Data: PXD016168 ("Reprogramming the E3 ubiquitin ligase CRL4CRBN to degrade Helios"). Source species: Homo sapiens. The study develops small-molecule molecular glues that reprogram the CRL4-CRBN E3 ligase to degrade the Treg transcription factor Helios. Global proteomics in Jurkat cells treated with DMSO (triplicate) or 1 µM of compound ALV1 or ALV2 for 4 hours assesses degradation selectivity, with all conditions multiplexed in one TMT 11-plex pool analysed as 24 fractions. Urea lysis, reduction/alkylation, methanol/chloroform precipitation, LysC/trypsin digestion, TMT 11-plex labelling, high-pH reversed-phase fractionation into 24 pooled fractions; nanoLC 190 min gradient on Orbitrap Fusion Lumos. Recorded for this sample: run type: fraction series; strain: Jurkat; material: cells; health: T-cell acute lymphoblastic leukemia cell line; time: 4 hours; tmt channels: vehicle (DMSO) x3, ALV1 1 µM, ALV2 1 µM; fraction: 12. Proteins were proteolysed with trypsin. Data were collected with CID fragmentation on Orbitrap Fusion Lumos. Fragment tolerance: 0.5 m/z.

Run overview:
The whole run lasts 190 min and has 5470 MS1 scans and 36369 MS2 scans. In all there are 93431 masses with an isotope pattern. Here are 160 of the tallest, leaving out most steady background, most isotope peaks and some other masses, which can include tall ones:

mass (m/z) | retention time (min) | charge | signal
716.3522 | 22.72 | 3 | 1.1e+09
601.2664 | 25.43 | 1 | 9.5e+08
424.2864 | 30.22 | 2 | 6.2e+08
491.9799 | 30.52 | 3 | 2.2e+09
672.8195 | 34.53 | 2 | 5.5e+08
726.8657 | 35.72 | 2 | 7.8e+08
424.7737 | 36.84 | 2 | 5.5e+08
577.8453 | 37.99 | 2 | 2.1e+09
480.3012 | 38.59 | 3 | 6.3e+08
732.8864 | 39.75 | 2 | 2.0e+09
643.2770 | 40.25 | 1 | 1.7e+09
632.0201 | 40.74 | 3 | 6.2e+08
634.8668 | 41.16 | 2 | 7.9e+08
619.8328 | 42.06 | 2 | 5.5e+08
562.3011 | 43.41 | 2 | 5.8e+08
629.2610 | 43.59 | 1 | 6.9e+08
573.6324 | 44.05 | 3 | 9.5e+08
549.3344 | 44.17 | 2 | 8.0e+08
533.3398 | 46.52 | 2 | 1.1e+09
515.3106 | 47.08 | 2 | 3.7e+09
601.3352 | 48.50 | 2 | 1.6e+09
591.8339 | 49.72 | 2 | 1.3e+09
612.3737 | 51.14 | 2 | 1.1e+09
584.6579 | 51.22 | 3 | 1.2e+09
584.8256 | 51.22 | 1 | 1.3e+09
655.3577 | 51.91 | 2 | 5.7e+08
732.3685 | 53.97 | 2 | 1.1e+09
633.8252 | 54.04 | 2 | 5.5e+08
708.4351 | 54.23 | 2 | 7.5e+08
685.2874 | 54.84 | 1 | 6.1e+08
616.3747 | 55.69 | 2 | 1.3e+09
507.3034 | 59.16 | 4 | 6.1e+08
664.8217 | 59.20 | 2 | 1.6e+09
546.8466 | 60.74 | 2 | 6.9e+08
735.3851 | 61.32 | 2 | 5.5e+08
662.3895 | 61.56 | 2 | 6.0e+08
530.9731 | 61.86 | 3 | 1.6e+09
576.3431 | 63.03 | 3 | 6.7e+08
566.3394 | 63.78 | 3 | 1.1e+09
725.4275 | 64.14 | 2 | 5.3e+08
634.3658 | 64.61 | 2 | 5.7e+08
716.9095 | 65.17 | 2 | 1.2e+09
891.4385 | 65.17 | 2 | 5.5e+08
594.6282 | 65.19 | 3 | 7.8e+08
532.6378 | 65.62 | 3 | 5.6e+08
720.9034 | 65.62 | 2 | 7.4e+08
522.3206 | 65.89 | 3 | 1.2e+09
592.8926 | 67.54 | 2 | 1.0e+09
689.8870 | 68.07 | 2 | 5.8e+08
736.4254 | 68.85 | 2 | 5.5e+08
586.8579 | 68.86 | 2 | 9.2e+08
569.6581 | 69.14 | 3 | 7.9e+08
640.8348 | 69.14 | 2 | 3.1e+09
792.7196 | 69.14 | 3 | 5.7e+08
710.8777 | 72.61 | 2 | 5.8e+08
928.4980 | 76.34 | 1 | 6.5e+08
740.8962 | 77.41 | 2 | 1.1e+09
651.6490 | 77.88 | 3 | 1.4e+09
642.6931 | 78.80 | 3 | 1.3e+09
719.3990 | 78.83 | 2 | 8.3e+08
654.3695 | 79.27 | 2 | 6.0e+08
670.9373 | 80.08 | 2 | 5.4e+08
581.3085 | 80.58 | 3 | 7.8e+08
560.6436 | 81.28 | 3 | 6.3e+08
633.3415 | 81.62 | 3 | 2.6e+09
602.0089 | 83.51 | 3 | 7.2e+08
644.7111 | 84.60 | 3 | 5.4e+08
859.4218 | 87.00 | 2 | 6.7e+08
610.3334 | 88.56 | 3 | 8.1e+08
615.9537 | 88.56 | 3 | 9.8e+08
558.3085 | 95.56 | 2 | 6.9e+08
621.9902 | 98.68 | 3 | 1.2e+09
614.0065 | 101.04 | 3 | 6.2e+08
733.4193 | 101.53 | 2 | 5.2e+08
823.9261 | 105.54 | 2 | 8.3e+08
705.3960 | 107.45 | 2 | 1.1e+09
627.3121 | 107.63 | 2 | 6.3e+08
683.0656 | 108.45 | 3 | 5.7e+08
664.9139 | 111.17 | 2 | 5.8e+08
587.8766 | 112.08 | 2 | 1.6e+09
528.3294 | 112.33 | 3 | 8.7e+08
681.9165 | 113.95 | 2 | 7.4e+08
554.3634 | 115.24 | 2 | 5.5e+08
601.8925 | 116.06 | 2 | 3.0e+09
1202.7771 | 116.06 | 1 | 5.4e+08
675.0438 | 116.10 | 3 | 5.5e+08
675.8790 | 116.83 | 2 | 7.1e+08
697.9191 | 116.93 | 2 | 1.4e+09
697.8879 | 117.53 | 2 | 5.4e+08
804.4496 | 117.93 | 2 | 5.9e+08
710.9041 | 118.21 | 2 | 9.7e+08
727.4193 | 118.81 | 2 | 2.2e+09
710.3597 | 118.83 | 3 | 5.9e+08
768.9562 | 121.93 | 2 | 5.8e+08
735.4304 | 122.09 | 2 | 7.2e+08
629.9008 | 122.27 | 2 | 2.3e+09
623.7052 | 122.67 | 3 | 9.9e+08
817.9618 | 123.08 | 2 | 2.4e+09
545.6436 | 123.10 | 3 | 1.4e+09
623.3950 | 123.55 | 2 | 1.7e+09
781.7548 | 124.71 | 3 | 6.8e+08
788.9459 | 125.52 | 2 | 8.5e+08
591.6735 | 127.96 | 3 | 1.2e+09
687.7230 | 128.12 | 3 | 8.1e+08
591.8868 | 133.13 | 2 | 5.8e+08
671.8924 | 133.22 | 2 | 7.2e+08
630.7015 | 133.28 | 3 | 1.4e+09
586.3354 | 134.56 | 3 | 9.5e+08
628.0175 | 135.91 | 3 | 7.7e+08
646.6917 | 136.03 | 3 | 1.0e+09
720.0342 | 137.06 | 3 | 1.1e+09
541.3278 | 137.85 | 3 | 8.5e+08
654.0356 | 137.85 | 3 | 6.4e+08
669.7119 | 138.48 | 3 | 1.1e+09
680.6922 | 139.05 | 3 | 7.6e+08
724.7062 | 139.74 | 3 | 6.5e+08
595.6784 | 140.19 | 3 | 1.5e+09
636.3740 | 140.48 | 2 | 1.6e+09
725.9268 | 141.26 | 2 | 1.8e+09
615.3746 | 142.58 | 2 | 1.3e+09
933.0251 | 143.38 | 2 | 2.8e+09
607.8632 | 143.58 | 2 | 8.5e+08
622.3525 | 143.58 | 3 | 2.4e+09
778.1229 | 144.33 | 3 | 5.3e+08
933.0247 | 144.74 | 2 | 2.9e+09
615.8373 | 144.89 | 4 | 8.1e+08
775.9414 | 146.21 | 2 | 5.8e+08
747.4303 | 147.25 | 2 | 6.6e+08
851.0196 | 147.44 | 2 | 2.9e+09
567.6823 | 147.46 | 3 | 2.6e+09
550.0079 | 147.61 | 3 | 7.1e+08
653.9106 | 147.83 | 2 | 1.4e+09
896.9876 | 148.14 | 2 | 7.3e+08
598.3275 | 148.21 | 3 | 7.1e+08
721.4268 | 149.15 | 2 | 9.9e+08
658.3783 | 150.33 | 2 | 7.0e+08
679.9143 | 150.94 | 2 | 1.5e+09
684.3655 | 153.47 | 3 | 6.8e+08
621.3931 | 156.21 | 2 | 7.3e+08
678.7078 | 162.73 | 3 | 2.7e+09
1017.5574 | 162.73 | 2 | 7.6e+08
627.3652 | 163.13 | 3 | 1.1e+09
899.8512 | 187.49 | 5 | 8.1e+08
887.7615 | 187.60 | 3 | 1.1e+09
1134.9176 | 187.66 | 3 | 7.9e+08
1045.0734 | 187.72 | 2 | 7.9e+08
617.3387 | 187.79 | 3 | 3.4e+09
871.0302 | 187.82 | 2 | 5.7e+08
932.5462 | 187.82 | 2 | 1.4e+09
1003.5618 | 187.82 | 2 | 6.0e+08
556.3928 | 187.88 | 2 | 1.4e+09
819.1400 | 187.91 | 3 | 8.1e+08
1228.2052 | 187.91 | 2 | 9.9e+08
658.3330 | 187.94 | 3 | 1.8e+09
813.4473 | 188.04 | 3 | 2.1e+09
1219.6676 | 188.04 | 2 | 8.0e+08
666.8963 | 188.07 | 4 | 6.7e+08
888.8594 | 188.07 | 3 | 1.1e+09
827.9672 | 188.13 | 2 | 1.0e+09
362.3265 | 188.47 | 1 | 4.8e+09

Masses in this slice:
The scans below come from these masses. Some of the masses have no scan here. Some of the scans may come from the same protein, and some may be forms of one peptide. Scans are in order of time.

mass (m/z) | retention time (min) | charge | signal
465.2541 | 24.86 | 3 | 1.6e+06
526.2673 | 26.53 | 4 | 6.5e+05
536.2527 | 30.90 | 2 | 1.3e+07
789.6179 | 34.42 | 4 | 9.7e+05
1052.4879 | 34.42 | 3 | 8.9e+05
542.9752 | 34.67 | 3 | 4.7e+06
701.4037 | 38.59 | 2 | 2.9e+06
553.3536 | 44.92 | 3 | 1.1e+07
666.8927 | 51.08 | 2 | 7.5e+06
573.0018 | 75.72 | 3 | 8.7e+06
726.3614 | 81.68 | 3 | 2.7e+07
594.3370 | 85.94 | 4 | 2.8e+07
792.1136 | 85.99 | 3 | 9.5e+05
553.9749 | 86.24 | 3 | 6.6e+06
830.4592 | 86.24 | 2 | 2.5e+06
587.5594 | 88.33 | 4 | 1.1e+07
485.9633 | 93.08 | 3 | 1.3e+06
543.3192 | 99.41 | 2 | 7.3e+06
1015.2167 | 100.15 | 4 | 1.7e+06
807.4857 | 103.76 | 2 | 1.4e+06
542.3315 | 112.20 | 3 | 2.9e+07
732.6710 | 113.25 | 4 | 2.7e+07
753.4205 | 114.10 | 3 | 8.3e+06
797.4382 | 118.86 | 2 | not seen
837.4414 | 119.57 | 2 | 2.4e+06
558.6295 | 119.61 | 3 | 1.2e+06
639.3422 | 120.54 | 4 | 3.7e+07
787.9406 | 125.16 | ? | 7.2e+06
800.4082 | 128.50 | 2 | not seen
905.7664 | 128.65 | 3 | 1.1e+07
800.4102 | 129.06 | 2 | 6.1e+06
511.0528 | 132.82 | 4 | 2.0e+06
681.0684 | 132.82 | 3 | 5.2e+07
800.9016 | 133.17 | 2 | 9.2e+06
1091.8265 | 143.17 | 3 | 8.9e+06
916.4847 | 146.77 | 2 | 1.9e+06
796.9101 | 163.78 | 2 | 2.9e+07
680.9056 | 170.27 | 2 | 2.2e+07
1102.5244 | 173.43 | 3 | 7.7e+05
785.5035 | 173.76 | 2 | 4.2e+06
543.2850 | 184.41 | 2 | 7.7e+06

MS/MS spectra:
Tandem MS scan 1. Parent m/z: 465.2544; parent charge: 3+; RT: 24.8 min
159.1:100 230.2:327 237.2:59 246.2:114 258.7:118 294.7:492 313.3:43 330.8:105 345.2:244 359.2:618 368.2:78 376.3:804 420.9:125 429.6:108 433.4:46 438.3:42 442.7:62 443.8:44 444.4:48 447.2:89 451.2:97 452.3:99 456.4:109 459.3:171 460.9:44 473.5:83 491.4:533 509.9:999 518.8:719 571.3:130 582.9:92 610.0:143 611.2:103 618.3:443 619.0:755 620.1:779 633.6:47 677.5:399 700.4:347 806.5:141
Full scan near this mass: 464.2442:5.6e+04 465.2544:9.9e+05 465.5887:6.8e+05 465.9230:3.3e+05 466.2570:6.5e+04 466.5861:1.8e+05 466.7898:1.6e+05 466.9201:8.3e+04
Peaks accounted for:
| m/z | ion |
|---|---|
| 159.1 | Imm-W |
| 246.2 | y2++ |
| 294.7 | b3++ |
| 359.2 | b4++ |
| 376.3 | y1 |
| 452.3 | b5++ or y5-H2O++ |
| 456.4 | b2-NH3 |
| 459.3 | prec-H2O+++ |
| 473.5 | b2 |
| 491.4 | y2 |
| 509.9 | b6++ |
| 571.3 | b3-NH3 |
| 677.5 | y3 |
| 806.5 | y4 |
Shortlist:
1. (+229.16)-SRDEWDK(+229.16), high

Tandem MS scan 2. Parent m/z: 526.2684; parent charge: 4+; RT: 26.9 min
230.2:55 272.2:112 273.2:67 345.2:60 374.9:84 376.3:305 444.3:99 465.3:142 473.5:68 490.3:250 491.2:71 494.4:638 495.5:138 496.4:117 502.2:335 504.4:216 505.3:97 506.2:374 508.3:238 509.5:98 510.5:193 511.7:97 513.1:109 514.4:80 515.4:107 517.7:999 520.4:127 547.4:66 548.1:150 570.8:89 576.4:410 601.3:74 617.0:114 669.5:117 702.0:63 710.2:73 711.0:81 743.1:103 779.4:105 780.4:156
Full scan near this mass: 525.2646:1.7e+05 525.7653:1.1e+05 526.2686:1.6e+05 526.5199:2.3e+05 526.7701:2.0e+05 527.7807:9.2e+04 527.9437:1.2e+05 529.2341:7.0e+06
Peaks accounted for:
| m/z | ion |
|---|---|
| 376.3 | y1 |
| 444.3 | b2 |
| 502.2 | b7++ |
| 504.4 | y2 |
| 505.3 | y2 13C |
| 576.4 | b13+++ |
| 601.3 | y3-NH3 |
| 669.5 | b10++ |
| 702.0 | y10-H2O++ |
| 711.0 | y10++ |
| 743.1 | b11++ |
| 779.4 | y11++ |
Shortlist:
1. (+229.16)-VDTHIHASSC(+57.02)M(+15.99)NQK(+229.16), medium

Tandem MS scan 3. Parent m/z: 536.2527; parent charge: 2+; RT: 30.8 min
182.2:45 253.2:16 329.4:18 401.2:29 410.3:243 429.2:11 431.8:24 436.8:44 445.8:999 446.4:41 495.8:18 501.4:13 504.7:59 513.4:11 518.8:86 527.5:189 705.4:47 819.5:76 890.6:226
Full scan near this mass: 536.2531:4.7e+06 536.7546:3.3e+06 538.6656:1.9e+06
Peaks accounted for:
| m/z | ion |
|---|---|
| 182.2 | y1 |
| 253.2 | y2 |
| 329.4 | b1 |
| 501.4 | b3 |
| 527.5 | prec-H2O++ |
| 705.4 | b5 |
| 819.5 | b6 |
| 890.6 | b7 |
Shortlist:
1. (+229.16)-VGDGM(+15.99)NAY, high

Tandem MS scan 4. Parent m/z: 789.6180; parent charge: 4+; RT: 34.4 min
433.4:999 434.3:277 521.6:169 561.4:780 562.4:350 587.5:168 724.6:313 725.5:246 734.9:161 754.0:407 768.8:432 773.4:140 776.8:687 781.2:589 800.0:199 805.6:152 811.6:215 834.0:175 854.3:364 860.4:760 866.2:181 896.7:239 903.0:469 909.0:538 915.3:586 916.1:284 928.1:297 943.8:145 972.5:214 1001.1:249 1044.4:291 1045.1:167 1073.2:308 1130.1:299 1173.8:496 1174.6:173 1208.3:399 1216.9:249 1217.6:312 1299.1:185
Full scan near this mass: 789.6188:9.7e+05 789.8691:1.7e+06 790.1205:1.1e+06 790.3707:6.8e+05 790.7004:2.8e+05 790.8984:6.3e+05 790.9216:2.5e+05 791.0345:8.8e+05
Peaks accounted for:
| m/z | ion |
|---|---|
| 433.4 | y2 |
| 434.3 | y2 13C |
| 561.4 | y3 |
| 562.4 | y3 13C |
| 587.5 | b10++ |
| 724.6 | y4 |
| 776.8 | b14++ |
| 811.6 | y5 |
| 896.7 | b8 |
| 915.3 | y18++ or b17++ |
| 943.8 | y19++ or b18++ |
| 1044.4 | b21++ |
| 1216.9 | b26++ |
Shortlist:
1. (+229.16)-SYGSGGASYNPGSHGGYGGGSGGGSSYQGK(+229.16), fairly high

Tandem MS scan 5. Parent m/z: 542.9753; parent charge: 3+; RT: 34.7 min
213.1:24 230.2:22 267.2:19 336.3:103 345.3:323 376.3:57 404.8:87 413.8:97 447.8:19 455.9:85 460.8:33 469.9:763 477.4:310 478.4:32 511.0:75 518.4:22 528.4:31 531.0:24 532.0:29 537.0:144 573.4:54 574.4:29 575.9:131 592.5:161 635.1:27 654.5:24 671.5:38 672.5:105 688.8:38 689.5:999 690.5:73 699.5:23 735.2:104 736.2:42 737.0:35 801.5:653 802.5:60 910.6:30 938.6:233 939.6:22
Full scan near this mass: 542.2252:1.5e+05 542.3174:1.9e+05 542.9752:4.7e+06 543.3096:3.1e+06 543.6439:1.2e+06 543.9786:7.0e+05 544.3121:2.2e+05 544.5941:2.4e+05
Peaks accounted for:
| m/z | ion |
|---|---|
| 345.3 | y4++ |
| 376.3 | y1 |
| 404.8 | y5-H2O++ |
| 413.8 | y5++ |
| 460.8 | b6-H2O++ |
| 469.9 | b6++ |
| 477.4 | y2 |
| 518.4 | b7++ |
| 537.0 | prec-H2O+++ |
| 573.4 | b3 |
| 575.9 | b8++ |
| 592.5 | y3 |
| 635.1 | y9++ |
| 654.5 | b4-H2O |
| 671.5 | y4-H2O |
| 672.5 | b4 |
| 689.5 | y4 |
| 690.5 | y4 13C |
| 801.5 | b5 |
| 802.5 | b5 13C |
| 938.6 | b6 |
| 939.6 | b6 13C |
Shortlist:
1. (+229.16)-EITVEHPDTK(+229.16), high

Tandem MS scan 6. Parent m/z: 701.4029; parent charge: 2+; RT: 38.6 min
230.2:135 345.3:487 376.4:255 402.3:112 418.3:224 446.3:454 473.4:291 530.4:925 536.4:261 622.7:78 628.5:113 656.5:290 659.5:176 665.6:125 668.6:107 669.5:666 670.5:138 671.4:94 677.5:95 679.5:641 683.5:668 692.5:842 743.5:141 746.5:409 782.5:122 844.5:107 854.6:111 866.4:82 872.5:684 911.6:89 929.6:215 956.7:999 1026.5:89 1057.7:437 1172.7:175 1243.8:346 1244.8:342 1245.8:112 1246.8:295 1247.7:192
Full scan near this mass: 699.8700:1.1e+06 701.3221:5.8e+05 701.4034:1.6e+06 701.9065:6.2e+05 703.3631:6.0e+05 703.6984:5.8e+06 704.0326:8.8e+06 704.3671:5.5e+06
Peaks accounted for:
| m/z | ion |
|---|---|
| 345.3 | b1 |
| 376.4 | y1 |
| 418.3 | a2 |
| 446.3 | b2 |
| 473.4 | y2 |
| 530.4 | y3 |
| 628.5 | a4 |
| 656.5 | b4 |
| 659.5 | y4 |
| 692.5 | prec-H2O++ |
| 743.5 | b5 |
| 746.5 | y5 |
| 844.5 | a6 |
| 854.6 | b6-H2O |
| 872.5 | b6 |
| 911.6 | b7-H2O |
| 929.6 | b7 |
| 956.7 | y7 |
| 1057.7 | y8 |
Shortlist:
1. (+229.16)-DTPISEGPK(+229.16), high

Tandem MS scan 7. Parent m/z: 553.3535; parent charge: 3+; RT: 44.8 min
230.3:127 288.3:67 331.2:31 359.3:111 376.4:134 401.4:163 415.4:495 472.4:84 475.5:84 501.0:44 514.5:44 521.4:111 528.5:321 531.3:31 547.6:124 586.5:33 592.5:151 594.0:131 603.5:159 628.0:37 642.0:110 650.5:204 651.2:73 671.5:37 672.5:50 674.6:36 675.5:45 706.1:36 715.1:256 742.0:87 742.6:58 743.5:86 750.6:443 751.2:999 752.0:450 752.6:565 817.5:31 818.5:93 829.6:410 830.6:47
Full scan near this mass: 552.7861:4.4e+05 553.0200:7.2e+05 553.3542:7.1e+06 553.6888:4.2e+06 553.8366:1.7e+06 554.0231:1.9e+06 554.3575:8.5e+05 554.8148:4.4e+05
Peaks accounted for:
| m/z | ion |
|---|---|
| 331.2 | a1 |
| 359.3 | b1 |
| 376.4 | y1 |
| 415.4 | y5++ or b3++ |
| 472.4 | b2 |
| 475.5 | y2 |
| 528.5 | b5++ |
| 547.6 | prec-H2O+++ |
| 586.5 | y3-NH3 |
| 592.5 | b6++ |
| 594.0 | y6++ |
| 603.5 | y3 |
| 650.5 | y7++ |
| 829.6 | y5 or b3 |
Shortlist:
1. (+229.16)-ELK(+229.16)PEQVK(+229.16), high

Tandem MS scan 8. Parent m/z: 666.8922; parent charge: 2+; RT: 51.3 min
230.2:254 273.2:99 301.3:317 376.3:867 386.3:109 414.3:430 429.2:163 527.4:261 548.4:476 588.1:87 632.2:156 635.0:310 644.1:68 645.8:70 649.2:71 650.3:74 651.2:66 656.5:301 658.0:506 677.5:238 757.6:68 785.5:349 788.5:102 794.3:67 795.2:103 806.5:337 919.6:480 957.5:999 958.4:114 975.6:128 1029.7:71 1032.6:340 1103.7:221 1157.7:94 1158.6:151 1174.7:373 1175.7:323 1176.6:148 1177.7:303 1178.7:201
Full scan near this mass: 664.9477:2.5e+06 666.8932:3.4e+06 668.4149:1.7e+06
Peaks accounted for:
| m/z | ion |
|---|---|
| 273.2 | a1 |
| 301.3 | b1 |
| 376.3 | y1 |
| 386.3 | a2 |
| 414.3 | b2 |
| 527.4 | b3 |
| 548.4 | y3 |
| 656.5 | b4 |
| 658.0 | prec-H2O++ |
| 677.5 | y4 |
| 757.6 | a5 |
| 785.5 | b5 |
| 788.5 | y5-H2O |
| 806.5 | y5 |
| 919.6 | y6 |
| 957.5 | b7 |
| 958.4 | b7 13C |
| 1032.6 | y7 |
Shortlist:
1. (+229.16)-AIIEEGDK(+229.16), high

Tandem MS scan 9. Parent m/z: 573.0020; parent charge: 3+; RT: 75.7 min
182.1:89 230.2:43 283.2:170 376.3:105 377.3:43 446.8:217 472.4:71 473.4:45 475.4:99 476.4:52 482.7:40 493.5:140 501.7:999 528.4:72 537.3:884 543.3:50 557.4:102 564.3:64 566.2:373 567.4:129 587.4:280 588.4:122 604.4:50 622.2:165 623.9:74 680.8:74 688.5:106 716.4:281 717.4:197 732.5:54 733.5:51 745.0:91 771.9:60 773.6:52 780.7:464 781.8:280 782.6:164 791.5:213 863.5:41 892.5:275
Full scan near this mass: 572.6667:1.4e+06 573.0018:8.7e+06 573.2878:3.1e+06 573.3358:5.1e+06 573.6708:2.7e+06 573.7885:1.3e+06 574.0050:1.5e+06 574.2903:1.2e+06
Peaks accounted for:
| m/z | ion |
|---|---|
| 376.3 | y1 |
| 472.4 | b2 |
| 475.4 | y2 |
| 493.5 | b6++ |
| 501.7 | y6++ |
| 566.2 | y7++ |
| 587.4 | b3 |
| 588.4 | b3 13C |
| 604.4 | y3 |
| 622.2 | b8++ |
| 716.4 | b4 |
| 732.5 | y4 |
Shortlist:
1. (+229.16)-LEDELRQEVK(+229.16), high

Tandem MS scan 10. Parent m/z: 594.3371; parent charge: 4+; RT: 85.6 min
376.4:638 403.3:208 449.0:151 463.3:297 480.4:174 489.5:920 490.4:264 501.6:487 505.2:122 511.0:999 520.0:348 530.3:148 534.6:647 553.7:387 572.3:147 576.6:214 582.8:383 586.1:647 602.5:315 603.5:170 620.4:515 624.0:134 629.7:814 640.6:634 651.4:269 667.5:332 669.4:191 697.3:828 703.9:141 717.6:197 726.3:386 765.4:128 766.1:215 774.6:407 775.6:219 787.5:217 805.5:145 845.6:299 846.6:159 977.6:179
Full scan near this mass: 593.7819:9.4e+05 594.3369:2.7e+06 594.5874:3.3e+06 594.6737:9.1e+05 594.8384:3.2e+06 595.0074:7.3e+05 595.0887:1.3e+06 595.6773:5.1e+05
Peaks accounted for:
| m/z | ion |
|---|---|
| 376.4 | y1 |
| 489.5 | y2 |
| 490.4 | y2 13C |
| 520.0 | b7++ |
| 530.3 | y12+++ |
| 534.6 | b12+++ |
| 553.7 | b13+++ |
| 572.3 | b3 |
| 576.6 | b8++ |
| 602.5 | y3 |
| 629.7 | b15+++ |
| 640.6 | b9++ |
| 669.4 | b4-NH3 or y10++ |
| 697.3 | b10++ |
| 717.6 | y4 |
| 726.3 | y11++ |
| 765.4 | b11++ |
| 774.6 | y5 |
| 775.6 | y5 13C |
| 787.5 | b5 |
| 845.6 | y6 |
| 846.6 | y6 13C |
Shortlist:
1. (+229.16)-VNENTHNLQIHAGDILK(+229.16), high

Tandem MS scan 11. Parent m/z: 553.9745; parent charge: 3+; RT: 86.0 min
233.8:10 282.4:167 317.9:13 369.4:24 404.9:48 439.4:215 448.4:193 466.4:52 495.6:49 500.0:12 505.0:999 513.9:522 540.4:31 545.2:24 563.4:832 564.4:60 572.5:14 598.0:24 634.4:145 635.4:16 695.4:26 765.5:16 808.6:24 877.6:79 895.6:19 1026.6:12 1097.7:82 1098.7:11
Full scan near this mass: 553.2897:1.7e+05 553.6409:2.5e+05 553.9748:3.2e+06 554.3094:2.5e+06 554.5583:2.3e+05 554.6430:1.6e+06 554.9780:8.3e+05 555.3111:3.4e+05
Peaks accounted for:
| m/z | ion |
|---|---|
| 282.4 | y5++ |
| 369.4 | y3 |
| 404.9 | b6++ |
| 439.4 | b7-H2O++ |
| 448.4 | b7++ or y4-H2O |
| 466.4 | y4 |
| 505.0 | b8-H2O++ |
| 513.9 | b8++ |
| 540.4 | b9-H2O++ |
| 563.4 | y5 |
| 564.4 | y5 13C |
| 598.0 | b10++ |
| 634.4 | y6 |
| 635.4 | y6 13C |
| 695.4 | b5 |
| 765.5 | y7 |
| 808.6 | b6 |
| 877.6 | b7-H2O |
| 895.6 | b7 |
| 1026.6 | b8 |
| 1097.7 | b9 |
| 1098.7 | b9 13C |
Shortlist:
1. (+229.16)-APPAELSMAPPPPR, high

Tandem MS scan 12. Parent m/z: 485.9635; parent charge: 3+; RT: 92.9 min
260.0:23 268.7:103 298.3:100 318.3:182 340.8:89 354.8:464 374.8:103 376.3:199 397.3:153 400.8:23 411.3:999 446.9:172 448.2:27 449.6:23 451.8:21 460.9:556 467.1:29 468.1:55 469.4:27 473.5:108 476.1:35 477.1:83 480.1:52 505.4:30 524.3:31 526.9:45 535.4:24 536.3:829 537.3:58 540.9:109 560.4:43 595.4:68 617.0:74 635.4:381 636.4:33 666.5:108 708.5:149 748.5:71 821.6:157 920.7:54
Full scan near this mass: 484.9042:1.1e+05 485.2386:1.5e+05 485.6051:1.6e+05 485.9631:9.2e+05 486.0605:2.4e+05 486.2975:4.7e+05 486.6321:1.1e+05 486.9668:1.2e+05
Peaks accounted for:
| m/z | ion |
|---|---|
| 268.7 | y2++ |
| 298.3 | b3++ |
| 318.3 | y3++ |
| 354.8 | b4++ |
| 374.8 | y4++ |
| 376.3 | y1 |
| 411.3 | b5++ |
| 451.8 | b6-H2O++ |
| 460.9 | b6++ |
| 536.3 | y2 |
| 537.3 | y2 13C |
| 540.9 | b7++ |
| 595.4 | b3 |
| 635.4 | y3 |
| 636.4 | y3 13C |
| 708.5 | b4 |
| 748.5 | y4 |
| 821.6 | b5 |
| 920.7 | b6 |
Shortlist:
1. (+229.16)-IHDLLVC(+57.02)K(+229.16), high

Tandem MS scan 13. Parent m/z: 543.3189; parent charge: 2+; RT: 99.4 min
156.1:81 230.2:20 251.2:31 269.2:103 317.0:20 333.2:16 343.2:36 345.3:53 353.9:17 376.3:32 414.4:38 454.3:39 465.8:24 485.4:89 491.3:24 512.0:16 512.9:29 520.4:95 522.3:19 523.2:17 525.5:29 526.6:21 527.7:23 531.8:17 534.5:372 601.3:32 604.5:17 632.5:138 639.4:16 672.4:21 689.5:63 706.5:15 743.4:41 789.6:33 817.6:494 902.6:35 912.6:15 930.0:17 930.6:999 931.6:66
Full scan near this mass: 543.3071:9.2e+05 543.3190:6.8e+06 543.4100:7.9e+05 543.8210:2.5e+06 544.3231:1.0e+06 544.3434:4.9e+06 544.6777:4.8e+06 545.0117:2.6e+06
Peaks accounted for:
| m/z | ion |
|---|---|
| 156.1 | y1 |
| 251.2 | y2-H2O |
| 269.2 | y2 |
| 343.2 | b1 |
| 414.4 | b2 |
| 454.3 | y4 |
| 485.4 | b3 |
| 534.5 | prec-H2O++ |
| 601.3 | y5 |
| 632.5 | b4 |
| 672.4 | y6 |
| 689.5 | b5 |
| 743.4 | y7 |
| 789.6 | a6 |
| 817.6 | b6 |
| 902.6 | a7 |
| 930.6 | b7 |
| 931.6 | b7 13C |
Shortlist:
1. (+229.16)-LAAFGQLH, high

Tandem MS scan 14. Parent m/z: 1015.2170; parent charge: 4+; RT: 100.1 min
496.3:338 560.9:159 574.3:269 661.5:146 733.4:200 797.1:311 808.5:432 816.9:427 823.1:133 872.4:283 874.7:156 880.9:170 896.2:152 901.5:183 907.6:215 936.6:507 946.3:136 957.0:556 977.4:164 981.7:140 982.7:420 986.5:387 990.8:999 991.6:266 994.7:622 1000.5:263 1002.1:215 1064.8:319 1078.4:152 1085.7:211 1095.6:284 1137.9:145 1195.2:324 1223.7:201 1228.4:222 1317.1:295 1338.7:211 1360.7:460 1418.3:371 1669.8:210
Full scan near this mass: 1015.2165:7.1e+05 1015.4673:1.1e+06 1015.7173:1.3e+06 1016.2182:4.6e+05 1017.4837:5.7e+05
Peaks accounted for:
| m/z | ion |
|---|---|
| 496.3 | y5++ |
| 560.9 | y6++ |
| 574.3 | b4 |
| 661.5 | b5 |
| 733.4 | y2 or y9++ |
| 797.1 | y16+++ |
| 808.5 | b6 |
| 816.9 | y10++ |
| 880.9 | y11++ |
| 896.2 | y12-H3PO4++ |
| 907.6 | y19+++ |
| 957.0 | b15++ |
| 990.8 | prec-H3PO4++++ |
| 994.7 | b7 |
| 1085.7 | b17++ |
| 1095.6 | b8 |
| 1137.9 | y15++ |
| 1195.2 | y16++ |
| 1223.7 | b9 |
| 1317.1 | y18++ |
| 1338.7 | b10 |
| 1360.7 | y19++ |
| 1418.3 | y20++ |
| 1669.8 | b13 |
Shortlist:
1. (+229.16)-STGVSFWTQDSDENEQEQQS(+79.97)DTEEGSNK(+229.16)K(+229.16), medium
2. (+229.16)-STGVSFWTQDSDENEQEQQSDT(+79.97)EEGSNK(+229.16)K(+229.16), very low
The peaks do not settle the modification site.

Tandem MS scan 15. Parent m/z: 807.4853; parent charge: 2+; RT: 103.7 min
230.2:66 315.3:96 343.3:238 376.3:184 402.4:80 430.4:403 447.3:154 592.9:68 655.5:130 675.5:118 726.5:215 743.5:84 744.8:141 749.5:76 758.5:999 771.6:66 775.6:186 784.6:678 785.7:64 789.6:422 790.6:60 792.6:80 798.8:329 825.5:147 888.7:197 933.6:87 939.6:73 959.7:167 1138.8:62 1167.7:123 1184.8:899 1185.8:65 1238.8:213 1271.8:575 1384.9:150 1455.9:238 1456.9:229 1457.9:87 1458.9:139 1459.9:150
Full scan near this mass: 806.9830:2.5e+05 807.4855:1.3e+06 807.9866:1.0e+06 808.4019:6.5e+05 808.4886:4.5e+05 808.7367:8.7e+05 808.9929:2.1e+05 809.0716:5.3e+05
Peaks accounted for:
| m/z | ion |
|---|---|
| 315.3 | a1 |
| 343.3 | b1 |
| 376.3 | y1 |
| 402.4 | a2 |
| 430.4 | b2 |
| 447.3 | y2 |
| 592.9 | y9++ |
| 655.5 | b4 |
| 675.5 | y4 |
| 726.5 | b5 |
| 771.6 | y5-H2O |
| 789.6 | y5 |
| 790.6 | y5 13C |
| 798.8 | prec-H2O++ |
| 825.5 | b6 |
| 888.7 | y6 |
| 939.6 | b7 |
| 959.7 | y7 |
| 1167.7 | b9 |
| 1184.8 | y9 |
| 1185.8 | y9 13C |
| 1238.8 | b10 |
| 1271.8 | y10 |
Shortlist:
1. (+229.16)-LSPQAVNS(+27.99)IAK(+229.16), fairly high

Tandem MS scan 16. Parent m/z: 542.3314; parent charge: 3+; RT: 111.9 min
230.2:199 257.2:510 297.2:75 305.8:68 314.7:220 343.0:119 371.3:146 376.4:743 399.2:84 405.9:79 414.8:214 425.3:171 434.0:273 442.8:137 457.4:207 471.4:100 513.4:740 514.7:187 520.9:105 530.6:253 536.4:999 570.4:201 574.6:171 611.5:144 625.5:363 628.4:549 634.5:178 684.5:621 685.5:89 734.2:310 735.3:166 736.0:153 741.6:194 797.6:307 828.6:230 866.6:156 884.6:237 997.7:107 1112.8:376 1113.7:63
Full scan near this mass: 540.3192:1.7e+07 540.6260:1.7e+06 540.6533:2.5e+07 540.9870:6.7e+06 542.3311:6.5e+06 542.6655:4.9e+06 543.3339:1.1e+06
Peaks accounted for:
| m/z | ion |
|---|---|
| 257.2 | y2++ |
| 305.8 | y3-H2O++ |
| 314.7 | y3++ or y6+++ |
| 343.0 | b4++ |
| 371.3 | y4++ |
| 376.4 | y1 |
| 399.2 | b5++ |
| 405.9 | y5-H2O++ |
| 414.8 | y5++ |
| 434.0 | b6-H2O++ |
| 442.8 | b6++ |
| 457.4 | b2 |
| 471.4 | y6++ |
| 513.4 | y2 |
| 536.4 | prec-H2O+++ |
| 570.4 | b3 |
| 611.5 | y3-NH3 |
| 625.5 | b9++ |
| 628.4 | y3 |
| 684.5 | b4 |
| 685.5 | b4 13C |
| 741.6 | y4 |
| 797.6 | b5 |
| 828.6 | y5 |
| 866.6 | b6-H2O |
| 884.6 | b6 |
| 997.7 | b7 |
| 1112.8 | b8 |
| 1113.7 | b8 13C |
Shortlist:
1. (+229.16)-LNINISLDHK(+229.16), high

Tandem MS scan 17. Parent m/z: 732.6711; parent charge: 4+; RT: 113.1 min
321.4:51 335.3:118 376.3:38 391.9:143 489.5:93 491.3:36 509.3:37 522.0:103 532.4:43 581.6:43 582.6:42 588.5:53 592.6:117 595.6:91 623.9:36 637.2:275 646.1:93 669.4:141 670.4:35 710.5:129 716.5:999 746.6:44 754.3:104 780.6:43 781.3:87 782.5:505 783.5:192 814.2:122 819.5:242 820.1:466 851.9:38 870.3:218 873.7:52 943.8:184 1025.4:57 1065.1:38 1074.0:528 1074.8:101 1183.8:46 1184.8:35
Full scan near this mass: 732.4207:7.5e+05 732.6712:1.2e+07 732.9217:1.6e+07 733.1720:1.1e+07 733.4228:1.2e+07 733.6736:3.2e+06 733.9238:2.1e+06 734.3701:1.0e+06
Peaks accounted for:
| m/z | ion |
|---|---|
| 335.3 | b4++ |
| 376.3 | y1 |
| 391.9 | b5++ |
| 489.5 | y2 |
| 522.0 | b7++ |
| 532.4 | b3 |
| 588.5 | y3 |
| 592.6 | y9++ |
| 595.6 | b8++ |
| 646.1 | b9++ |
| 669.4 | b4 |
| 670.4 | b4 13C |
| 716.5 | y15+++ |
| 746.6 | y5 |
| 782.5 | b5 |
| 783.5 | b5 13C |
| 814.2 | b18+++ |
| 819.5 | y11++ |
| 870.3 | y12++ |
| 943.8 | y13++ |
| 1074.0 | y15++ |
| 1183.8 | y9 |
| 1184.8 | y9 13C |
Shortlist:
1. (+229.16)-SQSHLPYFTPK(+229.16)PPQDSAVIK(+229.16), high

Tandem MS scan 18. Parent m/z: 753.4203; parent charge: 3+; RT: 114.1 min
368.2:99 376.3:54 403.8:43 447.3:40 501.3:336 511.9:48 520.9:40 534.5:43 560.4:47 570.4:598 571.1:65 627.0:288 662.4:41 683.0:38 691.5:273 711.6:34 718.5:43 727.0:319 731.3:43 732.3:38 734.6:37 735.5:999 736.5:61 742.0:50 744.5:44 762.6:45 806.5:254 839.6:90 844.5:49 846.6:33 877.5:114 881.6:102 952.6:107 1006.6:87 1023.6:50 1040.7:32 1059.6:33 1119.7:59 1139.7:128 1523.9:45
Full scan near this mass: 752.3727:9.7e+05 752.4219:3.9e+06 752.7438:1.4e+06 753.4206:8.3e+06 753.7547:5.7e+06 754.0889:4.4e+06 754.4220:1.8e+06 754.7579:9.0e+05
Peaks accounted for:
| m/z | ion |
|---|---|
| 368.2 | y4++ |
| 376.3 | y1 |
| 403.8 | y5++ |
| 501.3 | b3 |
| 511.9 | b8-H2O++ |
| 520.9 | b8++ |
| 560.4 | y8++ |
| 570.4 | b9++ |
| 627.0 | b10++ |
| 691.5 | b11++ |
| 711.6 | b5 |
| 727.0 | b12++ |
| 735.5 | y4 |
| 736.5 | y4 13C |
| 762.6 | b13++ |
| 806.5 | y5 |
| 839.6 | b6 |
| 877.5 | y6 |
| 1006.6 | y7 |
| 1023.6 | b8-NH3 |
| 1040.7 | b8 |
| 1119.7 | y8 |
| 1139.7 | b9 |
| 1523.9 | b13 |
Shortlist:
1. (+229.16)-ATVPLQSNVIEAAPDM(+15.99)K(+229.16), high

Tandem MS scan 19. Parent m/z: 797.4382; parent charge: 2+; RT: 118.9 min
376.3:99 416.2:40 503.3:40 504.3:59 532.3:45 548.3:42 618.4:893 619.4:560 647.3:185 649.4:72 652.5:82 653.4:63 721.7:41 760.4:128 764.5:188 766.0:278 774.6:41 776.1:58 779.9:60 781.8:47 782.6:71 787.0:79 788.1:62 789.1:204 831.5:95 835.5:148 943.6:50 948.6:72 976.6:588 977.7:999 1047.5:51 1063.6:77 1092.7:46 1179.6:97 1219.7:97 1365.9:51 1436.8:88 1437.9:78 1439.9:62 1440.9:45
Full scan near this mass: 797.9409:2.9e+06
Peaks accounted for:
| m/z | ion |
|---|---|
| 376.3 | y1 |
| 416.2 | b1 |
| 503.3 | b2 |
| 618.4 | b3 |
| 652.5 | y3 |
| 976.6 | y6 |
Shortlist:
1. (+229.16)-WSDPQVFEK(+229.16), fairly high

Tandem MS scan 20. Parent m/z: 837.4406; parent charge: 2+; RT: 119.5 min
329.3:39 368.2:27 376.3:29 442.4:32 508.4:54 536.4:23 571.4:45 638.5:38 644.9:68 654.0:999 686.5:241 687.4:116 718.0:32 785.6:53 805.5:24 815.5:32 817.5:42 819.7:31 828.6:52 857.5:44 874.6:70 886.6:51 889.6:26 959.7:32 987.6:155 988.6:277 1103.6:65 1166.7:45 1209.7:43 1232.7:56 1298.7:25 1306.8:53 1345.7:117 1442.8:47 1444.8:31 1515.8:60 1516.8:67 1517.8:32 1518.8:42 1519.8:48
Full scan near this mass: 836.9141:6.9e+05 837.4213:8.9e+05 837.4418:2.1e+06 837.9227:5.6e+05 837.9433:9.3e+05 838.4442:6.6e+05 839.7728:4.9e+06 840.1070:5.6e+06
Peaks accounted for:
| m/z | ion |
|---|---|
| 329.3 | b1 |
| 442.4 | b2 |
| 571.4 | b3 |
| 686.5 | b4 |
| 687.4 | y7 |
| 817.5 | b5 |
| 828.6 | prec-H2O++ |
| 874.6 | b6 |
| 959.7 | a7 |
| 987.6 | b7 |
| 988.6 | y10 |
| 1103.6 | y11 |
| 1232.7 | y12 |
| 1345.7 | y13 |
| 1442.8 | b12 |
Shortlist:
1. (+229.16)-VLQ(+0.98)DMGLPTGAEGR, high

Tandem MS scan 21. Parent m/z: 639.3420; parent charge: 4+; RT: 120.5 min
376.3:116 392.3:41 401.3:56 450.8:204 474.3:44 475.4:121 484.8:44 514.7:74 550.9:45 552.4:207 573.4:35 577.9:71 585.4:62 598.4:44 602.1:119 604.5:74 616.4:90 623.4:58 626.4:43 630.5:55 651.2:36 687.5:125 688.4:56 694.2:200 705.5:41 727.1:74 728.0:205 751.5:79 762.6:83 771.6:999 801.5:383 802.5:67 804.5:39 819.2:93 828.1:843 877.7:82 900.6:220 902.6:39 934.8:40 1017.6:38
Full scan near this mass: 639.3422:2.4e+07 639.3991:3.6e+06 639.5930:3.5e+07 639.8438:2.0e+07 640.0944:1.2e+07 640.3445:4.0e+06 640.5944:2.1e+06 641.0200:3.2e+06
Peaks accounted for:
| m/z | ion |
|---|---|
| 376.3 | y1 |
| 450.8 | b7++ |
| 475.4 | y2 |
| 550.9 | b9++ |
| 552.4 | y11+++ |
| 577.9 | y7++ |
| 598.4 | b4-H2O |
| 602.1 | b14+++ |
| 604.5 | y3 |
| 616.4 | b4 |
| 687.5 | b5 |
| 688.4 | b5 13C |
| 694.2 | b16+++ |
| 728.0 | y9++ |
| 751.5 | y4 |
| 762.6 | y10-H2O++ |
| 771.6 | y10++ |
| 801.5 | b6 |
| 802.5 | b6 13C |
| 819.2 | y11-H2O++ |
| 828.1 | y11++ |
| 877.7 | y12++ |
| 900.6 | b7 |
| 902.6 | b14++ |
| 934.8 | y13++ |
| 1017.6 | y6 |
Shortlist:
1. (+229.16)-ELGSANVISWNHHEFEVK(+229.16), high

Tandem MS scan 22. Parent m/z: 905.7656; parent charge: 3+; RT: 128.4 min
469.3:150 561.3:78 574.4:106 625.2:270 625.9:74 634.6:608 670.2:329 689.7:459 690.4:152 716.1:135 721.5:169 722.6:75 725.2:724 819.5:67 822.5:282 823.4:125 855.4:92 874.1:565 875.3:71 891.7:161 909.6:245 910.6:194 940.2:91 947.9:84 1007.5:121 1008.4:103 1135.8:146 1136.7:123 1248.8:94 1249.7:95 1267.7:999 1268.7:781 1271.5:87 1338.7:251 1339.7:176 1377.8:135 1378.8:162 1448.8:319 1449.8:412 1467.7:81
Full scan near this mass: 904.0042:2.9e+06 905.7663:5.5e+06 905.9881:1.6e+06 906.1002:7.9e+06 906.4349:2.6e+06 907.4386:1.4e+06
Peaks accounted for:
| m/z | ion |
|---|---|
| 561.3 | y4 |
| 574.4 | b4 |
| 634.6 | y10++ |
| 670.2 | y11++ |
| 689.7 | b11++ |
| 690.4 | y5 |
| 716.1 | b12-H2O++ |
| 721.5 | b5 |
| 722.6 | b5 13C |
| 725.2 | b12++ |
| 819.5 | y6 |
| 822.5 | b6 |
| 823.4 | b6 13C |
| 855.4 | b14++ or y14++ |
| 909.6 | b7 |
| 940.2 | b16-H2O++ |
| 947.9 | y16++ |
| 1007.5 | y8 |
| 1135.8 | b9 |
| 1136.7 | b9 13C |
| 1248.8 | b10 |
| 1249.7 | y10-H2O |
| 1267.7 | y10 |
| 1268.7 | y10 13C |
| 1271.5 | b21++ |
| 1338.7 | y11 |
| 1339.7 | y11 13C |
| 1377.8 | b11 |
| 1448.8 | b12 |
| 1467.7 | y12 |
Shortlist:
1. (+229.16)-SSGLFTSPEIEAPYTSEEEQER, high

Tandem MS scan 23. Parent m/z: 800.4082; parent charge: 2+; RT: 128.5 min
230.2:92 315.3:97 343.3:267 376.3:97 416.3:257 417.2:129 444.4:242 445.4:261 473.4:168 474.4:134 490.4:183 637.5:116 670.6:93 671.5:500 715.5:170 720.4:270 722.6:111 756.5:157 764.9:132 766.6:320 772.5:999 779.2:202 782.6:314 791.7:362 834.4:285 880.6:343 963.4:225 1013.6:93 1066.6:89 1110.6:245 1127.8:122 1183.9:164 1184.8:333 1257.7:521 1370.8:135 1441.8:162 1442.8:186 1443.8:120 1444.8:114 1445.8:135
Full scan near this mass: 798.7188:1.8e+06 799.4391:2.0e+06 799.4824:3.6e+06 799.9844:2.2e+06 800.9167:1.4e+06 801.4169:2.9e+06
Peaks accounted for:
| m/z | ion |
|---|---|
| 315.3 | a1 |
| 343.3 | b1 |
| 473.4 | b2-NH3 or y9-H2O++ |
| 490.4 | b2 |
| 637.5 | b3 |
| 720.4 | y7 |
| 766.6 | b4 |
| 791.7 | prec-H2O++ |
| 834.4 | y8 |
| 880.6 | b5 |
| 963.4 | y9 |
| 1110.6 | y10 |
| 1257.7 | y11 |
Shortlist:
1. (+229.16)-LFFENPYNGGGR, fairly high

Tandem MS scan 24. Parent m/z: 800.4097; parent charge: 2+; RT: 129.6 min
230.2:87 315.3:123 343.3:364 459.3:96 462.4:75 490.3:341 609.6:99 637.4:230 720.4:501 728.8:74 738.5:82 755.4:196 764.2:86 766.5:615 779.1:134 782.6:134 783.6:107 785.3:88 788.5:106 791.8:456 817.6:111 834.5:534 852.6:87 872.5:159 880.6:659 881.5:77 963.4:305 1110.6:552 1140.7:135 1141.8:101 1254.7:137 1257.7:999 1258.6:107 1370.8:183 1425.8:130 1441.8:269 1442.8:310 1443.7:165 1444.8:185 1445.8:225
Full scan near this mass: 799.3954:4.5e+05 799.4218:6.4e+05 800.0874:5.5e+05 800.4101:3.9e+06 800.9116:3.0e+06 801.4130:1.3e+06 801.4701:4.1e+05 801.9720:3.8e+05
Same precursor as scan 23. The peaks in common include scan 23's b3, b4, b5, y7, y8, y9, y10 and y11.
Peaks accounted for:
| m/z | ion |
|---|---|
| 315.3 | a1 |
| 343.3 | b1 |
| 462.4 | a2 |
| 490.3 | b2 |
| 609.6 | a3 |
| 637.4 | b3 |
| 720.4 | y7 |
| 738.5 | a4 |
| 766.5 | b4 |
| 791.8 | prec-H2O++ |
| 834.5 | y8 |
| 852.6 | a5 |
| 880.6 | b5 |
| 881.5 | b5 13C |
| 963.4 | y9 |
| 1110.6 | y10 |
| 1140.7 | b7 |
| 1141.8 | b7 13C |
| 1254.7 | b8 |
| 1257.7 | y11 |
| 1258.6 | y11 13C |
| 1425.8 | b11 |
Shortlist:
1. (+229.16)-LFFENPYNGGGR, high

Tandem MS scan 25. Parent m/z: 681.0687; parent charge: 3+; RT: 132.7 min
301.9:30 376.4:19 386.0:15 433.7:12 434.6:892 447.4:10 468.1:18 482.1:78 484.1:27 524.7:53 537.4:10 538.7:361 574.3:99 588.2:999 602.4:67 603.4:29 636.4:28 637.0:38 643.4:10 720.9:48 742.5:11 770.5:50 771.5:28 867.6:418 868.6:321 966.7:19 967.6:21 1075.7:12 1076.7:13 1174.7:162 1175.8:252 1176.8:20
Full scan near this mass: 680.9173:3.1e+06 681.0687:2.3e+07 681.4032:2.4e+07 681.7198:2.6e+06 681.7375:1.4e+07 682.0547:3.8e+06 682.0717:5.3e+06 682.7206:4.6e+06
Peaks accounted for:
| m/z | ion |
|---|---|
| 301.9 | y3++ |
| 376.4 | y1 |
| 434.6 | y6++ |
| 482.1 | b6++ |
| 484.1 | y7++ |
| 538.7 | b7++ |
| 588.2 | b8++ |
| 602.4 | y3 |
| 603.4 | y3 13C |
| 636.4 | b9++ |
| 643.4 | b3 |
| 720.9 | b11++ |
| 742.5 | b4 |
| 770.5 | y5 |
| 867.6 | y6 |
| 966.7 | y7 |
| 1075.7 | b7 |
| 1174.7 | b8 |
Shortlist:
1. (+229.16)-YLHVGYIVPPAPEK(+229.16), high

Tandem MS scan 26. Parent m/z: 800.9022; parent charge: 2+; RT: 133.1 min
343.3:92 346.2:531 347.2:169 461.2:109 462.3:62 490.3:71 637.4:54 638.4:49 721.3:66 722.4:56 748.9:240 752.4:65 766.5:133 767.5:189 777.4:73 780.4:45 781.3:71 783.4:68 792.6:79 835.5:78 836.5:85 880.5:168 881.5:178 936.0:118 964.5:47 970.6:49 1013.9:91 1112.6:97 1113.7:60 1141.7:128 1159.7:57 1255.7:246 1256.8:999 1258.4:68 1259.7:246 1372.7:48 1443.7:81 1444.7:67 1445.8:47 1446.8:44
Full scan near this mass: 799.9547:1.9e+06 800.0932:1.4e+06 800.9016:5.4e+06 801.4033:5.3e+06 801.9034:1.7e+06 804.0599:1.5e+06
Compared with scan 24, this peptide measures about 0.98 Da heavier. Recurring here: that scan's b1, b2, b3, b4 and b5.
Peaks accounted for:
| m/z | ion |
|---|---|
| 343.3 | b1 |
| 346.2 | y4 |
| 461.2 | y5 |
| 490.3 | b2 |
| 637.4 | b3 |
| 721.3 | y7 |
| 766.5 | b4 |
| 835.5 | y8 |
| 880.5 | b5 |
| 964.5 | y9 |
| 1112.6 | a7 |
| 1255.7 | b8 |
Shortlist:
1. (+229.16)-LFFENPYN(+0.98)GGGR, high

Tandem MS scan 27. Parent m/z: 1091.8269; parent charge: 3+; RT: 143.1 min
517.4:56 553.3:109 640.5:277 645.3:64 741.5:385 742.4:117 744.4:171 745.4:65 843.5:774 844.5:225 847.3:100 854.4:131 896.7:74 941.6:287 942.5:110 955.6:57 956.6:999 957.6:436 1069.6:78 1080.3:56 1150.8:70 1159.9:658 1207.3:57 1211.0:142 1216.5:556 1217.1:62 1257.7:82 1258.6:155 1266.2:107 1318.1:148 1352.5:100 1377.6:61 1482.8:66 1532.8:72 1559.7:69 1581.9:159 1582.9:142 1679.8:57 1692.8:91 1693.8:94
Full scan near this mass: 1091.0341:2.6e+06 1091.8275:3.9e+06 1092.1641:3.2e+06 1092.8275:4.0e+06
Peaks accounted for:
| m/z | ion |
|---|---|
| 517.4 | b3 |
| 553.3 | y4 |
| 640.5 | y5 |
| 645.3 | b5 |
| 741.5 | y6 |
| 742.4 | y6 13C |
| 744.4 | b6 |
| 745.4 | b6 13C |
| 843.5 | b7 |
| 844.5 | b7 13C |
| 847.3 | y14++ |
| 854.4 | y7 |
| 896.7 | y15++ |
| 941.6 | y8 |
| 942.5 | y8 13C |
| 956.6 | b8 |
| 957.6 | b8 13C |
| 1069.6 | y9 |
| 1159.9 | y20++ |
| 1207.3 | y21-H2O++ |
| 1211.0 | b21++ |
| 1216.5 | y21++ |
| 1257.7 | y11 |
| 1482.8 | b13 |
| 1532.8 | y13 |
| 1581.9 | b14 |
| 1582.9 | b14 13C |
| 1692.8 | y14 |
| 1693.8 | y14 13C |
Shortlist:
1. (+229.16)-DGDGAVVLPNEDAVC(+57.02)DC(+57.02)STQSLTSC(+57.02)FAR, high

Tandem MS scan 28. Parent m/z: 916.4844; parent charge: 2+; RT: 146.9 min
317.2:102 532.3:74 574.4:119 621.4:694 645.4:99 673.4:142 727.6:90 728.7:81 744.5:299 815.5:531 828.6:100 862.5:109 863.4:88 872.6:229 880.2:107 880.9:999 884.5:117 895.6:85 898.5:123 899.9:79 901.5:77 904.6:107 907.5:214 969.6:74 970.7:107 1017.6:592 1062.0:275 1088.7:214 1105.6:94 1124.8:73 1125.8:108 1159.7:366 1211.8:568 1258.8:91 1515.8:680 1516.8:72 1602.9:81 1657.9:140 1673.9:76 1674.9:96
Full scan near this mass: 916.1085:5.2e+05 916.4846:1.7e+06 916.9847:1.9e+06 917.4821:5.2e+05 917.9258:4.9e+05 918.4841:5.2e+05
Peaks accounted for:
| m/z | ion |
|---|---|
| 317.2 | b1 |
| 532.3 | y4-H2O |
| 574.4 | b3 |
| 621.4 | y5 |
| 645.4 | a4 |
| 673.4 | b4 |
| 744.5 | b5 |
| 815.5 | b6 |
| 884.5 | a7 |
| 907.5 | prec-H2O++ |
| 1017.6 | y9 |
| 1088.7 | y10 |
| 1159.7 | y11 |
| 1211.8 | b10 |
| 1258.8 | y12 |
| 1515.8 | y14 |
| 1516.8 | y14 13C |
| 1657.9 | b14 |
Shortlist:
1. (+229.16)-SPC(+57.02)VAAPALDAFVER, high

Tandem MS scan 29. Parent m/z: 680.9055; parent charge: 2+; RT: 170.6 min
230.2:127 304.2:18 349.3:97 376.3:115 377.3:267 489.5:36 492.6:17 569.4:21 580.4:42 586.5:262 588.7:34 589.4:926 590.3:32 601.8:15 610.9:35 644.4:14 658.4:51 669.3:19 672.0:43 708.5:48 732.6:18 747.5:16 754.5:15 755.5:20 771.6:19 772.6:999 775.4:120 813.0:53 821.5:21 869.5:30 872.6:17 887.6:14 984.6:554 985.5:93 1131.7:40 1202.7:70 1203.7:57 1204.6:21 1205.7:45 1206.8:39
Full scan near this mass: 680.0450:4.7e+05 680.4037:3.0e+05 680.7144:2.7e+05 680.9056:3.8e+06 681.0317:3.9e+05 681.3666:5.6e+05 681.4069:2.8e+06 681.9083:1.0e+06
Peaks accounted for:
| m/z | ion |
|---|---|
| 349.3 | a1 |
| 376.3 | y1 |
| 377.3 | b1 |
| 489.5 | y2 |
| 569.4 | y3-NH3 |
| 586.5 | y3 |
| 589.4 | b3 |
| 590.3 | b3 13C |
| 672.0 | prec-H2O++ |
| 755.5 | y4-NH3 |
| 772.6 | y4 |
| 775.4 | b4 |
| 869.5 | y5-H2O |
| 984.6 | y6 |
Shortlist:
1. (+229.16)-FPDWPIK(+229.16), high

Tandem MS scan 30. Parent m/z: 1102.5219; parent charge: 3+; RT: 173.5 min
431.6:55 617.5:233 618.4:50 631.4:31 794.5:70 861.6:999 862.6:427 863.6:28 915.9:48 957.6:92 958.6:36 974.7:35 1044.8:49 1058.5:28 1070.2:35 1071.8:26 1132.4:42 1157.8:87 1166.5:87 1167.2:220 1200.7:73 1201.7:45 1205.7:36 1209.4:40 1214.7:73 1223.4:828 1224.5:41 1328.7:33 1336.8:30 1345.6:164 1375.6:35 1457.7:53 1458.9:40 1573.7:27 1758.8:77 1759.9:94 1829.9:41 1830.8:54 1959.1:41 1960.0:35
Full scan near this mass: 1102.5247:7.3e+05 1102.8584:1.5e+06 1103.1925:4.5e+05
Peaks accounted for:
| m/z | ion |
|---|---|
| 431.6 | y6++ |
| 617.5 | y4 |
| 618.4 | y4 13C |
| 631.4 | b4 |
| 794.5 | b5 |
| 861.6 | y6 |
| 862.6 | y6 13C |
| 957.6 | b6 |
| 958.6 | b6 13C |
| 974.7 | y7 |
| 1071.8 | b8 |
| 1157.8 | b18-H2O++ |
| 1166.5 | b18++ or y19-H2O++ |
| 1223.4 | b19++ |
| 1328.7 | b10 |
| 1345.6 | b21++ |
| 1457.7 | b11 |
| 1758.8 | b13 |
| 1759.9 | b13 13C |
| 1829.9 | b14 |
| 1959.1 | b15 |
Shortlist:
1. (+229.16)-QVSSYYGGEQEDWAEEDEIPFPGSK(+229.16), high

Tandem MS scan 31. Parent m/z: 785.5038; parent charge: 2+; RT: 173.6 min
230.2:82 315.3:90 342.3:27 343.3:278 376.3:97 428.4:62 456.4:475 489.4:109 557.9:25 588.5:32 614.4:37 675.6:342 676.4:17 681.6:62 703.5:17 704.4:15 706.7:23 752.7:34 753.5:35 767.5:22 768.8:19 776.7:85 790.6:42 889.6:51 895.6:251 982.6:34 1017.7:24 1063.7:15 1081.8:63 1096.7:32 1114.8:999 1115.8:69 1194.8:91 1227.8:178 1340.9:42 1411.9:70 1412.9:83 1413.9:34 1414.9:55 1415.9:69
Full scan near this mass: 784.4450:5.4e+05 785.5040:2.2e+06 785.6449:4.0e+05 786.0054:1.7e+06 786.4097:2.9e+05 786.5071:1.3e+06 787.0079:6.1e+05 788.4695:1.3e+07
Peaks accounted for:
| m/z | ion |
|---|---|
| 315.3 | a1 |
| 343.3 | b1 |
| 376.3 | y1 |
| 428.4 | a2 |
| 456.4 | b2 |
| 489.4 | y2 |
| 557.9 | y8++ |
| 588.5 | y3 |
| 614.4 | y9++ |
| 675.6 | y4 |
| 676.4 | y4 13C |
| 681.6 | b4 |
| 752.7 | a5 |
| 776.7 | prec-H2O++ |
| 790.6 | y5 |
| 889.6 | y6 |
| 895.6 | b6 |
| 982.6 | b7 |
| 1017.7 | y7 |
| 1063.7 | b8-H2O |
| 1081.8 | b8 |
| 1096.7 | y8-H2O |
| 1114.8 | y8 |
| 1115.8 | y8 13C |
| 1194.8 | b9 |
| 1227.8 | y9 |
Shortlist:
1. (+229.16)-LLPQVDSVLK(+229.16), high

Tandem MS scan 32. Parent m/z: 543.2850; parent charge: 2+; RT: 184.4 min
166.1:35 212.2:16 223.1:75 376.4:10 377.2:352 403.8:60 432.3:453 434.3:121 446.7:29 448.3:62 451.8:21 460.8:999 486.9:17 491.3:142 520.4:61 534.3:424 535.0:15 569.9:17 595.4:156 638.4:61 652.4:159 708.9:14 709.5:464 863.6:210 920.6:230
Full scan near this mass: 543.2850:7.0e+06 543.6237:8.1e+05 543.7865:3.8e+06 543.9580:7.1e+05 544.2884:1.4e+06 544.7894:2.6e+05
Peaks accounted for:
| m/z | ion |
|---|---|
| 166.1 | y1 |
| 223.1 | y2 |
| 377.2 | y4 |
| 434.3 | y5 |
| 448.3 | b2 |
| 491.3 | y6 |
| 534.3 | prec-H2O++ |
| 595.4 | b3 |
| 638.4 | y7 |
| 652.4 | b4 |
| 709.5 | b5 |
| 863.6 | b7 |
| 920.6 | b8 |
Shortlist:
1. (+229.16)-AFFGGPGGF, high

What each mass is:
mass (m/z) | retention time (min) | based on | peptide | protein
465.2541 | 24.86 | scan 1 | (+229.16)-SRDEWDK(+229.16) | AMPD2
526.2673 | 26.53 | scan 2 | (+229.16)-VDTHIHASSC(+57.02)M(+15.99)NQK(+229.16) (uncertain) | AMPD2, if the peptide is right
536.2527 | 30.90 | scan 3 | (+229.16)-VGDGM(+15.99)NAY | SNX2
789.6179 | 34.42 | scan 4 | (+229.16)-SYGSGGASYNPGSHGGYGGGSGGGSSYQGK(+229.16) | ILF3
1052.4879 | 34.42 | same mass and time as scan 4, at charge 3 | (+229.16)-SYGSGGASYNPGSHGGYGGGSGGGSSYQGK(+229.16) | ILF3
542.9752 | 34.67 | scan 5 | (+229.16)-EITVEHPDTK(+229.16) | KIF14
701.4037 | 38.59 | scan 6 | (+229.16)-DTPISEGPK(+229.16) | KIF14
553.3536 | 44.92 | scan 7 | (+229.16)-ELK(+229.16)PEQVK(+229.16) | SPAST
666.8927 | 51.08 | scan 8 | (+229.16)-AIIEEGDK(+229.16) | DNAJC13
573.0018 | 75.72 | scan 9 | (+229.16)-LEDELRQEVK(+229.16) | KIF14
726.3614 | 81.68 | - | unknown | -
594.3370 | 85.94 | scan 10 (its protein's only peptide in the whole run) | (+229.16)-VNENTHNLQIHAGDILK(+229.16) | AMZ2 (rests on one peptide)
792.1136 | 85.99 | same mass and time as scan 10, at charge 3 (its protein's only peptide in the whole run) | (+229.16)-VNENTHNLQIHAGDILK(+229.16) | AMZ2 (rests on one peptide)
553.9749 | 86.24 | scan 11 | (+229.16)-APPAELSMAPPPPR | CBLL1 (or a close relative)
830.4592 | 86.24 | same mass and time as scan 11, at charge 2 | (+229.16)-APPAELSMAPPPPR | CBLL1 (or a close relative)
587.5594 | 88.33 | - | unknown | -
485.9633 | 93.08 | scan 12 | (+229.16)-IHDLLVC(+57.02)K(+229.16) | KIF14
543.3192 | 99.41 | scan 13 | (+229.16)-LAAFGQLH | ILF3
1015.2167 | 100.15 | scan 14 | (+229.16)-STGVSFWTQDSDENEQEQQS(+79.97)DTEEGSNK(+229.16)K(+229.16) (site uncertain) | PPP1R12A
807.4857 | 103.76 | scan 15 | (+229.16)-LSPQAVNS(+27.99)IAK(+229.16) | SRI
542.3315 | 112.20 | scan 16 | (+229.16)-LNINISLDHK(+229.16) | PARP14
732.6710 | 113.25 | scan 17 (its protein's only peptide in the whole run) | (+229.16)-SQSHLPYFTPK(+229.16)PPQDSAVIK(+229.16) | PLEKHA1 (rests on one peptide)
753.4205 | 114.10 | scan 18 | (+229.16)-ATVPLQSNVIEAAPDM(+15.99)K(+229.16) | DNAJC13
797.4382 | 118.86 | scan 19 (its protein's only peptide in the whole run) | (+229.16)-WSDPQVFEK(+229.16) | MRS2 (rests on one peptide)
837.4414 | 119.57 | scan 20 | (+229.16)-VLQ(+0.98)DMGLPTGAEGR | ILF3
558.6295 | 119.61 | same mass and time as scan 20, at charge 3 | (+229.16)-VLQ(+0.98)DMGLPTGAEGR | ILF3
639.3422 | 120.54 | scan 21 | (+229.16)-ELGSANVISWNHHEFEVK(+229.16) | DNAJC13
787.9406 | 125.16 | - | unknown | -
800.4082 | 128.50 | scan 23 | (+229.16)-LFFENPYNGGGR | PARP14
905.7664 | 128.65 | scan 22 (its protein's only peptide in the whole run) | (+229.16)-SSGLFTSPEIEAPYTSEEEQER | MON1A (rests on one peptide)
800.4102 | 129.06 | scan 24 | (+229.16)-LFFENPYNGGGR | PARP14
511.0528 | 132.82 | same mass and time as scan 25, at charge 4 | (+229.16)-YLHVGYIVPPAPEK(+229.16) | SNX2
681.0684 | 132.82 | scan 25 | (+229.16)-YLHVGYIVPPAPEK(+229.16) | SNX2
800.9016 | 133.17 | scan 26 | (+229.16)-LFFENPYN(+0.98)GGGR | PARP14
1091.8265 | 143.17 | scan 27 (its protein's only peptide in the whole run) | (+229.16)-DGDGAVVLPNEDAVC(+57.02)DC(+57.02)STQSLTSC(+57.02)FAR | MTCL2 (rests on one peptide)
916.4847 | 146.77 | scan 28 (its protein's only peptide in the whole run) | (+229.16)-SPC(+57.02)VAAPALDAFVER | KCNK6 (rests on one peptide)
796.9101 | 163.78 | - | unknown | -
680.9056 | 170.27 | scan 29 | (+229.16)-FPDWPIK(+229.16) | DNAJC13
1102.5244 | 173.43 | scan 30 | (+229.16)-QVSSYYGGEQEDWAEEDEIPFPGSK(+229.16) | FNIP1
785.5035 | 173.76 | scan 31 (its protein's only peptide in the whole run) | (+229.16)-LLPQVDSVLK(+229.16) | ZCCHC2 (rests on one peptide)
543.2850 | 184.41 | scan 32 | (+229.16)-AFFGGPGGF | DNAJC7

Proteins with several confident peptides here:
- Scans 3 and 25: 2 peptides of Sorting nexin-2 (SNX2, O60749). These scans cover residues 152-159 and 198-211 of its 519 residues.
- Scans 4, 13 and 20: 3 peptides of Interleukin enhancer-binding factor 3 (ILF3, Q12906). These scans cover residues 324-331, 461-474 and 820-849 of its 894 residues.
- Scans 5, 6, 9 and 12: 4 peptides of Kinesin-like protein KIF14 (KIF14, Q15058). These scans cover residues 387-396, 502-509, 914-922 and 1337-1346 of its 1648 residues.
- Scans 8, 18, 21 and 29: 4 peptides of DnaJ homolog subfamily C member 13 (DNAJC13, O75165). These scans cover residues 587-594, 800-817, 953-969 and 1267-1273 of its 2243 residues.
- Scans 16, 23, 24 and 26: 2 peptides of Protein mono-ADP-ribosyltransferase PARP14 (PARP14, Q460N5). These scans cover residues 246-257 and 1482-1491 of its 1801 residues.